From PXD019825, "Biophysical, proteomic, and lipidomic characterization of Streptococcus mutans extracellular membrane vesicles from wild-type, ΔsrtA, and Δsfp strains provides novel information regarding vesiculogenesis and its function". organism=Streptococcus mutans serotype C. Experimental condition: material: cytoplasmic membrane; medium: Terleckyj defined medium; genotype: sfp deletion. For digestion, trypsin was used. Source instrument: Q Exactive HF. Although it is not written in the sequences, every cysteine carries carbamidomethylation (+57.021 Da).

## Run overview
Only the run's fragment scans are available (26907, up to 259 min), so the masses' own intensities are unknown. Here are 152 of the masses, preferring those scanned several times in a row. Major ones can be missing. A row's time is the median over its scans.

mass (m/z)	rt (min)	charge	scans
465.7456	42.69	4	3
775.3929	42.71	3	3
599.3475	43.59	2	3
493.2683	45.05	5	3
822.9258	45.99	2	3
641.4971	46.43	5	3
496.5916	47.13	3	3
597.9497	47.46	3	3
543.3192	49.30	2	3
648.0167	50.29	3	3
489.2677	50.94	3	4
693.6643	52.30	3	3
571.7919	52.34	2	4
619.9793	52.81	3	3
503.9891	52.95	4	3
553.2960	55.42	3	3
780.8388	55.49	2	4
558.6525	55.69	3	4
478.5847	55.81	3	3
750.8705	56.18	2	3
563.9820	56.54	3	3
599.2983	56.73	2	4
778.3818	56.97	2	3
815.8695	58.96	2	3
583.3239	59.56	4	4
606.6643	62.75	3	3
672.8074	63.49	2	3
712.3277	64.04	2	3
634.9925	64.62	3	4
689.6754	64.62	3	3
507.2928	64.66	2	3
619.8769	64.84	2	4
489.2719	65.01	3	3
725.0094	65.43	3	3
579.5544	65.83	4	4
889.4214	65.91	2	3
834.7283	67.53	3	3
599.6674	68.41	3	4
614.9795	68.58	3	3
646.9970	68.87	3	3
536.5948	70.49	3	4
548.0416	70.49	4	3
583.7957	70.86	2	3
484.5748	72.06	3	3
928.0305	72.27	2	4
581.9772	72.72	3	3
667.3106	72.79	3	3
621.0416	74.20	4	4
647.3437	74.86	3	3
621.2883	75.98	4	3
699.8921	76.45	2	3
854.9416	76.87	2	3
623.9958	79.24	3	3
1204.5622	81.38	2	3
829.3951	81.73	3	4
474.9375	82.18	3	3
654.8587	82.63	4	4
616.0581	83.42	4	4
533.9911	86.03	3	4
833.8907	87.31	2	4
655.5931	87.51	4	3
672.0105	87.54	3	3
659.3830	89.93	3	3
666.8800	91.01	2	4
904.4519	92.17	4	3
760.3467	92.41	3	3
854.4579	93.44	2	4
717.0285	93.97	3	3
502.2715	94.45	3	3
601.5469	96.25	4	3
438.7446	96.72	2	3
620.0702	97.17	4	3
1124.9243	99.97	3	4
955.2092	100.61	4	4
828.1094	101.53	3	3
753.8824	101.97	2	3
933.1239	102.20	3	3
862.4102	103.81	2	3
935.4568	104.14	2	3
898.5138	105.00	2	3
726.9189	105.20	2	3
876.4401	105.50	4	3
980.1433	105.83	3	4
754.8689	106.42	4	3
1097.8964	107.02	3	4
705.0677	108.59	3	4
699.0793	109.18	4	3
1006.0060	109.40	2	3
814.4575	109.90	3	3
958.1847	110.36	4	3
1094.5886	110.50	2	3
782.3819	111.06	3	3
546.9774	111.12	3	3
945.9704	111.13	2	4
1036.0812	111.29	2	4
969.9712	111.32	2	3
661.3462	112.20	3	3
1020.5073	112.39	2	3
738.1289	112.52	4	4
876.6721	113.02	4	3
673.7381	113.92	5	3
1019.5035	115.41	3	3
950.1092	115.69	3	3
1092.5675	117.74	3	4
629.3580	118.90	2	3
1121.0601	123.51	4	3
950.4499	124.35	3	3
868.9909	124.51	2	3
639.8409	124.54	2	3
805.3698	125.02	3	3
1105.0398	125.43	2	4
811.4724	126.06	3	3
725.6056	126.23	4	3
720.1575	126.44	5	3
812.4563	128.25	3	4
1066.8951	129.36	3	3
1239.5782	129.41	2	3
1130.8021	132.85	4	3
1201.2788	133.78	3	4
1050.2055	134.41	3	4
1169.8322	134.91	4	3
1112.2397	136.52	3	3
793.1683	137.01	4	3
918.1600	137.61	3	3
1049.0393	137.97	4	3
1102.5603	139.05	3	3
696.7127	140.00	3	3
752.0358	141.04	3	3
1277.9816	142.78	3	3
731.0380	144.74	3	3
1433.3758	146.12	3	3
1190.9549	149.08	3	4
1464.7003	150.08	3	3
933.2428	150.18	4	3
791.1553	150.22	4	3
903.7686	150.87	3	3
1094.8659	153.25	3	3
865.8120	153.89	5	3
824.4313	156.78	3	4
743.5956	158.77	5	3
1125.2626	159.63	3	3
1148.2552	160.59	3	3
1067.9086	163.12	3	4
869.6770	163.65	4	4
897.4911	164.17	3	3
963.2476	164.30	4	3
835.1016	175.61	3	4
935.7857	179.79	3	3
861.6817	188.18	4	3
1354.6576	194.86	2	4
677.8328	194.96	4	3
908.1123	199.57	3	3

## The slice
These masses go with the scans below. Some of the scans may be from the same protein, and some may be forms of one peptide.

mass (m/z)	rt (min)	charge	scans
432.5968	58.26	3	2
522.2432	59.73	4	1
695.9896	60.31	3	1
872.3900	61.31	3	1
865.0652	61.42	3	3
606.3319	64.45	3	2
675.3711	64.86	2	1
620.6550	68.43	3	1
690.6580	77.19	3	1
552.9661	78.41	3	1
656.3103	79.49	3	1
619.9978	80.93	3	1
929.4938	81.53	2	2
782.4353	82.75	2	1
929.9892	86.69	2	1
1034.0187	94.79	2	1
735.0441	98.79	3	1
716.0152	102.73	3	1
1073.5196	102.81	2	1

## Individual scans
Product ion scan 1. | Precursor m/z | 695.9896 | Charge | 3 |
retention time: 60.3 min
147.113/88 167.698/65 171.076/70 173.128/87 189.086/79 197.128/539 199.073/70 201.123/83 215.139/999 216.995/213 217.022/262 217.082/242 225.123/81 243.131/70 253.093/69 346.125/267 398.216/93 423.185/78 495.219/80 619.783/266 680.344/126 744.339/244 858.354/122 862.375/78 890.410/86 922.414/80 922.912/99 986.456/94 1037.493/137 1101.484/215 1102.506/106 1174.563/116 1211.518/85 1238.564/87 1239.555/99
Annotated peaks:
147.113: y1
173.128: int LS-CO
189.086: int SE-CO
201.123: int LS
215.139: a2
217.082: int SE
225.123: b2-H2O
243.131: b2
253.093: int HD
346.125: int SEE
398.216: y3
495.219: int IHDE
619.783: y10++
680.344: y6-CH4SO
744.339: y6
890.410: y15-CH4SO++
922.414: y15++
922.912: y15++ 13C
986.456: y8
1037.493: y9-CH4SO
1101.484: y9
1174.563: y10-CH4SO
1211.518: b10-H2O
1238.564: y10
Interpretation: ELSEEFIHDELAQM[Oxidation]NHK
Assignment confidence: good, 90%
Not ruled out: none in contention

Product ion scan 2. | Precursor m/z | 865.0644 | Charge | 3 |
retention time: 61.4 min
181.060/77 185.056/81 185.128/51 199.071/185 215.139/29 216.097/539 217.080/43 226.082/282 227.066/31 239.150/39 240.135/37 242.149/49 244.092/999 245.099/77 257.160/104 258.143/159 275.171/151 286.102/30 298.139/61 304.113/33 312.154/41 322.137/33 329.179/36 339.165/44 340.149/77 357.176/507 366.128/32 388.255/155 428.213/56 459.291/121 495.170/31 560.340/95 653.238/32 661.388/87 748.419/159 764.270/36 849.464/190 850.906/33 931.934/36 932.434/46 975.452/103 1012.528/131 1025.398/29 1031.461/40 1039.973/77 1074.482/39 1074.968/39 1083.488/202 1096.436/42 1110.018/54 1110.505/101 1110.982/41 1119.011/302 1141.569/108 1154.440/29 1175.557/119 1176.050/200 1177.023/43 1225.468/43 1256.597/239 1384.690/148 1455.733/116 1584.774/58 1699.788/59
Annotated peaks:
185.128: int IA
199.071: int SE-H2O
216.097: a2
217.080: int SE
226.082: b2-H2O
227.066: b2-NH3
242.149: int LQ
244.092: b2
257.160: y2-H2O
258.143: y2-NH3
275.171: y2
286.102: int SES-H2O
304.113: int SES
329.179: a3
339.165: b3-H2O
340.149: b3-NH3
357.176: b3
366.128: int SYD
388.255: y3
428.213: b4
459.291: y4
495.170: int ESYD
560.340: y5
661.388: y6
748.419: y7
849.464: y8
931.934: y16++
932.434: y16++ 13C
975.452: y17++
1012.528: y9
1031.461: y18-NH3++
1039.973: y18++
1074.482: y19-H2O++
1074.968: y19-NH3++
1083.488: y19++
1119.011: y20++
1141.569: y10
1175.557: y21++
1176.050: y21++ 13C
1256.597: y11
1384.690: y12
1455.733: y13
1584.774: y14
1699.788: y15
Interpretation: NEIASESYDEAKDEYTSTTALQK
Assignment confidence: firm, 99%
Not ruled out: none in contention

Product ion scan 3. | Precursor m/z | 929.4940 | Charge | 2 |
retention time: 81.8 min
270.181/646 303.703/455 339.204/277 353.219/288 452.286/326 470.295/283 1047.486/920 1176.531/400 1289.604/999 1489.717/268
Annotated peaks:
270.181: b3
452.286: b5-H2O
470.295: b5
1047.486: y10
1176.531: y11
1289.604: y12
1489.717: y14
Interpretation: IGVVTVLEGENTDEALAK
Assignment confidence: good, 90%
Not ruled out: none in contention

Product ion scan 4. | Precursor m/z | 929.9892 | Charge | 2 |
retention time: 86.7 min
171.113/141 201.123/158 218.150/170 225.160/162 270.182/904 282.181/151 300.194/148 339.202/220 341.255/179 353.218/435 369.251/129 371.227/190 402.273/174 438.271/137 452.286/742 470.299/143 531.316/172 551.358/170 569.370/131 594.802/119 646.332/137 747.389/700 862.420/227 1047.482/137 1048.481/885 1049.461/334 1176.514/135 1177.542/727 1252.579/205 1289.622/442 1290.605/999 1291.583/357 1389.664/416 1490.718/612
Against scan 3, the neutral mass is about 0.99 Da heavier. The peaks in common include that scan's b3 and b5. Moved by the same mass: scan 3's y10 to 1048.481, y11 to 1177.542, y12 to 1290.605, y14 to 1490.718.
Annotated peaks:
171.113: b2
201.123: y2-NH3
218.150: y2
270.182: b3
282.181: int VVT-H2O
300.194: int VVT
341.255: a4
369.251: b4
402.273: y4
452.286: b5-H2O
470.299: b5
531.316: y5
551.358: b6-H2O
569.370: b6
646.332: y6
747.389: y7
862.420: y8
1048.481: y10
1177.542: y11
1290.605: y12
1389.664: y13
1490.718: y14
Interpretation: IGVVTVLEGEN[Deamidated]TDEALAK
Assignment confidence: firm, 99%
Not ruled out: none in contention

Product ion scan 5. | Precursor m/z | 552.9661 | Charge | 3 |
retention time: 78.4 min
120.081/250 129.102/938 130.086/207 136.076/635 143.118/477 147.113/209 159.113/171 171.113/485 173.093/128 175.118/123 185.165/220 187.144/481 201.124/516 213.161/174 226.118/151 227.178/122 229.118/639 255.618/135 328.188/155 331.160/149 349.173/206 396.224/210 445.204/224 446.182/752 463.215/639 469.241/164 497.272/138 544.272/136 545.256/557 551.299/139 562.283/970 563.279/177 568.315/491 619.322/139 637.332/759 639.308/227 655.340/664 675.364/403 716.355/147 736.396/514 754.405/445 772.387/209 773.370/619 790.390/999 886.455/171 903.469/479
Annotated peaks: no ion series assigned
Interpretation: none found

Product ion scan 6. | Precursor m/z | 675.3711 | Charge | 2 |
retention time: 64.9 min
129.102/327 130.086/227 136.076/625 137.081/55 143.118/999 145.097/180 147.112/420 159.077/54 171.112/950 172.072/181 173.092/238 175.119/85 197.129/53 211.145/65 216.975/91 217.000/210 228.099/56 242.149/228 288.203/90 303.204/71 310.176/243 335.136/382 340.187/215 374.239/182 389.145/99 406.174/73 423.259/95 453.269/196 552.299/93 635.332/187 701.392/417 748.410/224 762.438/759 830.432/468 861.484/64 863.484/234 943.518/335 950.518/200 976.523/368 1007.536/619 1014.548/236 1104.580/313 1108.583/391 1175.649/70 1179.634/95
Annotated peaks:
129.102: y1-H2O
130.086: y1-NH3
136.076: Y immonium
137.081: Y immonium 13C
143.118: a2
145.097: int AT-CO
147.112: y1
159.077: int TG
171.112: b2
173.092: int AT
211.145: int PL
242.149: b3
310.176: y2
340.187: int PLE
423.259: y3
453.269: int PLEL
552.299: y4
762.438: y6
863.484: y7
950.518: y8
1007.536: y9
1108.583: y10
Interpretation: GLATGSTPLELYK
Assignment confidence: firm, 99%
Not ruled out: none in contention

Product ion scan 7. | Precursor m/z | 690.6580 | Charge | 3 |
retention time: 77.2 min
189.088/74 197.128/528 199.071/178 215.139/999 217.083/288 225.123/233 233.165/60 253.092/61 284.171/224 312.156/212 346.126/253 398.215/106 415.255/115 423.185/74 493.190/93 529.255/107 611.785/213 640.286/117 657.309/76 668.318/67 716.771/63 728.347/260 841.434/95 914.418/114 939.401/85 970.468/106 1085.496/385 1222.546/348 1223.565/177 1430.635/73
Relative to scan 1, the neutral mass is about 15.99 Da lighter. Recurring here: scan 1's y3. Shifted by that mass, divided by the ion's charge: scan 1's y6 to 728.347, y8 to 970.468, y9 to 1085.496, y10 to 1222.546, y10++ to 611.785.
Annotated peaks:
189.088: int SE-CO
199.071: int SE-H2O
215.139: a2
217.083: int SE
225.123: b2-H2O
253.092: int HD
284.171: y2
312.156: b3-H2O
346.126: int SEE
398.215: y3
493.190: int SEEF
529.255: y4
611.785: y10++
640.286: y5-NH3
657.309: y5
668.318: y11++
728.347: y6
841.434: y7
914.418: y15++
970.468: y8
1085.496: y9
1222.546: y10
Interpretation: ELSEEFIHDELAQMNHK
Assignment confidence: firm, 99%
Not ruled out: none in contention

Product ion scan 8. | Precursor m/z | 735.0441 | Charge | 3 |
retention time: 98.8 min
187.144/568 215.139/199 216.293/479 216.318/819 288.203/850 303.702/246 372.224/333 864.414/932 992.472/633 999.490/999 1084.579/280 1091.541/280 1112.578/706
Annotated peaks:
288.203: y2
864.414: y8
992.472: y9
999.490: b9
1084.579: a10
1091.541: y10
1112.578: b10
Interpretation: RPQDQGLFGIVQGAGFEDLR
Assignment confidence: good, 90%
Not ruled out: none in contention

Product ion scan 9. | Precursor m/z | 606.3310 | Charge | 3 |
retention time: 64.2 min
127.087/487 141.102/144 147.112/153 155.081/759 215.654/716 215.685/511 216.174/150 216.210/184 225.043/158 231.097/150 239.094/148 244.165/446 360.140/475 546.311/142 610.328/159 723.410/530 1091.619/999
Annotated peaks:
127.087: a2
147.112: y1
155.081: b2
231.097: int TE
244.165: y2
360.140: int TEE
546.311: y10++
610.328: y5
723.410: y6
1091.619: y10
Interpretation: GPVTEEIPASILQTHPK
Assignment confidence: good, 90%
Not ruled out: none in contention

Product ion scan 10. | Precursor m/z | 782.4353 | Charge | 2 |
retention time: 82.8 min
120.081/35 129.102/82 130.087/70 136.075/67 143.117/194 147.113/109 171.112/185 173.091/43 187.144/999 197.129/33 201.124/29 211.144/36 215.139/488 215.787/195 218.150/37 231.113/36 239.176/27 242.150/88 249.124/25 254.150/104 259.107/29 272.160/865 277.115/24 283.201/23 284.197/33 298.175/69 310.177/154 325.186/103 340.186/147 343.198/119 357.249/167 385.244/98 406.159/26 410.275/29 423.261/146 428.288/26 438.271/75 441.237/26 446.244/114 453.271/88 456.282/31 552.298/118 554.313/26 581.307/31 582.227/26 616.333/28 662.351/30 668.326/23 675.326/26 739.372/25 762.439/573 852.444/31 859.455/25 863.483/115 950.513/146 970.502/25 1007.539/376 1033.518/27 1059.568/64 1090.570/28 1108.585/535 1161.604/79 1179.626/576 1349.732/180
Relative to scan 6, this peptide measures about 214.13 Da heavier. Recurring here: scan 6's y2, y3, y4, y6, y7, y8, y9 and y10. Moved by the same mass: scan 6's b2 to 385.244 (b4 here), b3 to 456.282 (b5 here).
Annotated peaks:
129.102: y1-H2O
130.087: y1-NH3
136.075: Y immonium
143.117: int LG-CO
147.113: y1
171.112: int LG
173.091: int AT
187.144: a2
197.129: b2-H2O
211.144: int PL
215.139: b2
242.150: int GLA
254.150: b3-H2O
272.160: b3
284.197: int LGL
310.177: y2
340.186: int PLE
343.198: int GLAT
357.249: a4
385.244: b4
423.261: y3
428.288: a5
438.271: b5-H2O
441.237: int TPLE
453.271: int PLEL
456.282: b5
552.298: y4
581.307: y11-H2O++
616.333: int PLELY
762.439: y6
863.483: y7
950.513: y8
1007.539: y9
1090.570: y10-H2O
1108.585: y10
1161.604: y11-H2O
1179.626: y11
1349.732: y13
Interpretation: TLGLATGSTPLELYK
Assignment confidence: firm, 99%
Not ruled out: none in contention

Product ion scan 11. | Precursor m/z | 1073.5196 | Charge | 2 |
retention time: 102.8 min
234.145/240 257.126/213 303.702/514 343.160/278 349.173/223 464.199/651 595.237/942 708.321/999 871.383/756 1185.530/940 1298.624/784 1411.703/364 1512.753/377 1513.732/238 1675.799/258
Annotated peaks:
234.145: y2
257.126: int QQ
343.160: b3
349.173: y3
464.199: y4
595.237: y5
708.321: y6
871.383: y7
1185.530: y10
1298.624: y11
1411.703: y12
1512.753: y13
1675.799: y14
Interpretation: VDQQYTLLSQVYIMDDSK
Assignment confidence: firm, 99%
Not ruled out: none in contention

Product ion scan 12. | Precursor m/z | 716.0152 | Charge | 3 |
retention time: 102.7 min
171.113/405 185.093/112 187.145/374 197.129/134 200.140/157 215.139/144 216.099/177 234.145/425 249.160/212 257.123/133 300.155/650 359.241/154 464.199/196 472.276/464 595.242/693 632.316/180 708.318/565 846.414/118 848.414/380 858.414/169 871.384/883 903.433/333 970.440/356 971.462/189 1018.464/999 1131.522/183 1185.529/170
Same neutral mass as scan 11, in a different charge state and at about the same time. Shared peaks include that scan's y2, y4, y5, y6, y7 and y10.
Annotated peaks:
187.145: int TL-CO
197.129: int TL-H2O
215.139: int TL
216.099: int SQ
234.145: y2
257.123: int QQ
464.199: y4
595.242: y5
708.318: y6
848.414: b7
871.384: y7
970.440: y8
1185.529: y10
Interpretation: VDQQYTLLSQVYIMDDSK
Assignment confidence: good, 90%
Not ruled out: none in contention

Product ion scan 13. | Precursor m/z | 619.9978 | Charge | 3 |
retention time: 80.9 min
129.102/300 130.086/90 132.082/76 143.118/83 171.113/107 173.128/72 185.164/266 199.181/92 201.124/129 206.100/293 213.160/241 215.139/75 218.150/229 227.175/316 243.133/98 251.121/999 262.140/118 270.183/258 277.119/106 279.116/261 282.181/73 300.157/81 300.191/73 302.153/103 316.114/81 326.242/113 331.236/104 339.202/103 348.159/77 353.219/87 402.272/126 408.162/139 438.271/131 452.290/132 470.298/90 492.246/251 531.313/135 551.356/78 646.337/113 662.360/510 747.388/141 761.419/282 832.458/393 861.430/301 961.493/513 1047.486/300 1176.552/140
Same neutral mass as scan 3, at another charge. Shared peaks include that scan's b3, b5, y10 and y11.
Annotated peaks:
129.102: y1-H2O
130.086: y1-NH3
143.118: a2
171.113: b2
201.124: y2-NH3
218.150: y2
270.183: b3
282.181: int VVT-H2O
300.157: int LEG
300.191: int VVT
316.114: int EGE
331.236: y3
402.272: y4
452.290: b5-H2O
470.298: b5
531.313: y5
551.356: b6-H2O
646.337: y6
747.388: y7
861.430: y8
1047.486: y10
1176.552: y11
Interpretation: IGVVTVLEGENTDEALAK
Assignment confidence: firm, 99%
Not ruled out: none in contention

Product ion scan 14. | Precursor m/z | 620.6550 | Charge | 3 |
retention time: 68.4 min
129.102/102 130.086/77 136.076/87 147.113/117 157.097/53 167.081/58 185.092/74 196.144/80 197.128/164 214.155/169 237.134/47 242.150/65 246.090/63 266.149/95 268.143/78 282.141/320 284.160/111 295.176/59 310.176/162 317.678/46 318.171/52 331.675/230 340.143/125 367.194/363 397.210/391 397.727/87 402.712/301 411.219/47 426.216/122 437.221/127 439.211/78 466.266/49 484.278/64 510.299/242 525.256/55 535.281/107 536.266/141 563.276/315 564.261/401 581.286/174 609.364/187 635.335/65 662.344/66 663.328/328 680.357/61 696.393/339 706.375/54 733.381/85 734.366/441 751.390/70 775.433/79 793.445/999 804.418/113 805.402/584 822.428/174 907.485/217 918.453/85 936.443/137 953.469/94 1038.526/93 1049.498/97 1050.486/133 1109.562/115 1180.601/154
Annotated peaks:
129.102: y1-H2O
130.086: y1-NH3
136.076: Y immonium
147.113: y1
157.097: int PS-CO
167.081: int PS-H2O
185.092: int PS
214.155: a2
237.134: int HV
242.150: b2
246.090: int MN
266.149: int PSV-H2O
282.141: b5-H2O++
284.160: int PSV
295.176: b3-H2O
310.176: y2
331.675: b6-H2O++
340.143: int AMH
367.194: b7-H2O++
397.210: y3
402.712: b8-H2O++
426.216: b4-H2O
439.211: int AMHV
484.278: int PSVLS
525.256: b10-H2O++
563.276: b5-H2O
564.261: b5-NH3
581.286: b5
609.364: y5
662.344: b6-H2O
663.328: b6-NH3
680.357: b6
696.393: y6
733.381: b7-H2O
734.366: b7-NH3
751.390: b7
775.433: y7-H2O
793.445: y7
804.418: b8-H2O
805.402: b8-NH3
822.428: b8
907.485: y8
936.443: b9-NH3
953.469: b9
1038.526: y9
1049.498: b10-H2O
1050.486: b10-NH3
1109.562: y10
1180.601: y11
Interpretation: QLAMHVAAMNPSVLSYK
Assignment confidence: firm, 99%
Not ruled out: none in contention

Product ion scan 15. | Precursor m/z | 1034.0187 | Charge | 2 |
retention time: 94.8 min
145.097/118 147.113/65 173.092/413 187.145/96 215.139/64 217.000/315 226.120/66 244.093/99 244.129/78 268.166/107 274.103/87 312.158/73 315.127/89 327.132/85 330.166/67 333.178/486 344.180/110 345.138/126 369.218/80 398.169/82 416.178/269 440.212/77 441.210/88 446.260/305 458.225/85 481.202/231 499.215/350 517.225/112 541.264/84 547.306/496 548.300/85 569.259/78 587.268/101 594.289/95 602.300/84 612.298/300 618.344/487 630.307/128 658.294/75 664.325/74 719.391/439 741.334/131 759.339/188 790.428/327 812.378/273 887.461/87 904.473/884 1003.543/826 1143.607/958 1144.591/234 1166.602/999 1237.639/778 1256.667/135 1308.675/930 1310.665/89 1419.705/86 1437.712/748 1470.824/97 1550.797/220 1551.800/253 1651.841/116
Annotated peaks:
145.097: a2
147.113: y1
173.092: b2
187.145: int TL-CO
215.139: int TL
226.120: b3-H2O
244.093: int AGD
244.129: b3
274.103: int GDT
315.127: int AAGD
330.166: int DTL
333.178: y3
344.180: int TLE
345.138: int AGDT
398.169: b5-H2O
416.178: b5
446.260: y4
499.215: b6-H2O
517.225: b6
547.306: y5
612.298: b7-H2O
618.344: y6
630.307: b7
719.391: y7
741.334: b8-H2O
790.428: y8
812.378: b9-H2O
904.473: y9
1003.543: y10
1166.602: y11
1237.639: y12
1308.675: y13
1419.705: y14-H2O
1437.712: y14
1550.797: y15
1551.800: y15 13C
1651.841: y16
Interpretation: TAAGDTLEAAYVNATATIGEK
Assignment confidence: firm, 99%
Not ruled out: none in contention

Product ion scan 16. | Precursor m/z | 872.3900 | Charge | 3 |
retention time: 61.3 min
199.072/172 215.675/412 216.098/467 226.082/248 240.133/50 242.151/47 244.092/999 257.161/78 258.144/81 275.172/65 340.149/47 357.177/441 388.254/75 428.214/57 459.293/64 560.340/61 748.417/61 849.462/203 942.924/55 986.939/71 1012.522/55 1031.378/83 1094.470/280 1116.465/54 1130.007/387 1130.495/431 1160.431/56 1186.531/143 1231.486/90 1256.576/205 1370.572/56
Relative to scan 2, the neutral mass is about 21.98 Da heavier. Shared peaks include scan 2's y2, y3, y4, y5, y7, y8, y9 and y11. Moved by the same mass, divided by the ion's charge: scan 2's y16++ to 942.924, y19++ to 1094.470, y20++ to 1130.007, y21++ to 1186.531.
Annotated peaks:
216.098: a2
226.082: b2-H2O
242.151: int LQ
244.092: b2
257.161: y2-H2O
258.144: y2-NH3
275.172: y2
340.149: b3-NH3
357.177: b3
388.254: y3
428.214: b4
459.293: y4
560.340: y5
748.417: y7
849.462: y8
942.924: y16++
1012.522: y9
1031.378: b9
1094.470: y19++
1130.007: y20++
1160.431: b10
1186.531: y21++
1231.486: b11
1256.576: y11
Interpretation: NEIASESYDEAKDEYTSTTALQK, carrying a sodium ion in place of a proton (+21.982 Da) at an undetermined site
Assignment confidence: good, 90%
Not ruled out: none in contention

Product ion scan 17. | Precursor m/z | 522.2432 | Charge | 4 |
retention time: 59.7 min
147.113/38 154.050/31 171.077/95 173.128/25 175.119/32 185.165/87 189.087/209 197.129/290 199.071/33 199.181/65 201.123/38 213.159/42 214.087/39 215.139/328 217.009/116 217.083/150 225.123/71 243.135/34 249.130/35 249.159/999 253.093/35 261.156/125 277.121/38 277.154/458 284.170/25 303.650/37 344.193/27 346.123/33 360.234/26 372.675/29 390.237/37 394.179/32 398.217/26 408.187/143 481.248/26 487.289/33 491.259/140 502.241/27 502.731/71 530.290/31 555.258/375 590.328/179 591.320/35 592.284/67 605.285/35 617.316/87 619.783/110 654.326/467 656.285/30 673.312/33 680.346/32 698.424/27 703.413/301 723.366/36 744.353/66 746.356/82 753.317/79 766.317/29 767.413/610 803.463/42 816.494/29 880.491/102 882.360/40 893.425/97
Same neutral mass as scan 1, in a different charge state. Recurring here: scan 1's b2, y1, y3, y6 and y10++.
Annotated peaks:
147.113: y1
215.139: a2
225.123: b2-H2O
243.135: b2
284.170: y2
372.675: y6++
398.217: y3
619.783: y10++
656.285: y5-NH3
673.312: y5
680.346: y6-CH4SO
744.353: y6
Interpretation: ELSEEFIHDELAQM[Oxidation]NHK
Assignment confidence: good, 90%
Not ruled out: none in contention
Probably co-isolated: YLIVFM[Oxidation]NK, charge 2, m/z 522.28; its peaks: y2 261.156, b2 277.154, b3 390.237, y4 555.258, y5 654.326, y6 767.413

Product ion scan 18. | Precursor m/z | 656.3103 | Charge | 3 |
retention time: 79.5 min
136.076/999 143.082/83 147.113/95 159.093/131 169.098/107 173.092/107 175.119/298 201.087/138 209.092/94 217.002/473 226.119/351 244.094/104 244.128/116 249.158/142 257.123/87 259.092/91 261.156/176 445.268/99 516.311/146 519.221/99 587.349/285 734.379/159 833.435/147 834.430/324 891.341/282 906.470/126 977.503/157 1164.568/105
Annotated peaks:
143.082: b2
147.113: y1
244.128: y2-NH3
257.123: b3
261.156: y2
445.268: y4
516.311: y5
519.221: b5
587.349: y6
734.379: y7
891.341: b8
906.470: y9
977.503: y10
Interpretation: AANDFENEVAATM[Oxidation]AAALNK
Assignment confidence: firm, 99%
Not ruled out: none in contention

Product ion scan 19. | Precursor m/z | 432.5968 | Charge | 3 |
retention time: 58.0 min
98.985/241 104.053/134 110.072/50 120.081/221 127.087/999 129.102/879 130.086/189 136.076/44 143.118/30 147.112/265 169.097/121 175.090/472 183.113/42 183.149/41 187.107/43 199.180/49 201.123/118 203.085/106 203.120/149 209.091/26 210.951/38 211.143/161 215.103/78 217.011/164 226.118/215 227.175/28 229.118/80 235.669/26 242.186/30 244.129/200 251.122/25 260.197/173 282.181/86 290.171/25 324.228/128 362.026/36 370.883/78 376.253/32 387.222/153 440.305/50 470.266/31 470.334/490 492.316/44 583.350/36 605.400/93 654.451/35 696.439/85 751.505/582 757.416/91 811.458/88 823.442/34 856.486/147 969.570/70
Annotated peaks:
104.053: M immonium
129.102: y1-H2O
130.086: y1-NH3
147.112: y1
175.090: a2
203.085: b2
235.669: y4++
242.186: y2-H2O
260.197: y2
282.181: int PAL
324.228: int LPL
376.253: y7++
440.305: y8++
470.334: y4
492.316: int PALPL
605.400: int PALPLL
654.451: y6
751.505: y7
Interpretation: AMVDKPALPLLK
Assignment confidence: firm, 99%
Not ruled out: none in contention

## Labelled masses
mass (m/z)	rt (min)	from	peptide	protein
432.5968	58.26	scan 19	AMVDKPALPLLK	tsf
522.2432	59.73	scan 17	ELSEEFIHDELAQM[Oxidation]NHK	tsf
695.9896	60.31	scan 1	ELSEEFIHDELAQM[Oxidation]NHK	tsf
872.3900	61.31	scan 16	NEIASESYDEAKDEYTSTTALQK with a sodium ion in place of a proton (+21.982 Da) (unlocalised)	rplQ
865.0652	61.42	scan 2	NEIASESYDEAKDEYTSTTALQK	rplQ
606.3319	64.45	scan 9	GPVTEEIPASILQTHPK	nagB
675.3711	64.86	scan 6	GLATGSTPLELYK	nagB
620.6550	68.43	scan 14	QLAMHVAAMNPSVLSYK	tsf
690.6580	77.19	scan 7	ELSEEFIHDELAQMNHK	tsf
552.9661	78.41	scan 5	no label	-
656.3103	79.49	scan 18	AANDFENEVAATM[Oxidation]AAALNK	tsf
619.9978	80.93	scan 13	IGVVTVLEGENTDEALAK	a variant or close relative of tsf
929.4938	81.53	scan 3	IGVVTVLEGENTDEALAK	a variant or close relative of tsf
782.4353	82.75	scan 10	TLGLATGSTPLELYK	nagB
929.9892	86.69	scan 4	IGVVTVLEGEN[Deamidated]TDEALAK	a variant or close relative of tsf
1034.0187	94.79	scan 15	TAAGDTLEAAYVNATATIGEK	tsf
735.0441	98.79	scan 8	RPQDQGLFGIVQGAGFEDLR	tgt
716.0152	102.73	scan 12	VDQQYTLLSQVYIMDDSK	tsf
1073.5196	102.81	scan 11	VDQQYTLLSQVYIMDDSK	tsf

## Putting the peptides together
- Scans 1, 3, 4, 7, 11, 12, 13, 14, 15, 17, 18 and 19: 7 peptides of Elongation factor Ts (tsf, Q8DS12) or of its close relatives.
- Scans 6, 9 and 10: 3 peptides of Glucosamine-6-phosphate deaminase (nagB, Q8DV70). These scans cover residues 30-44 and 204-220 of its 233 residues.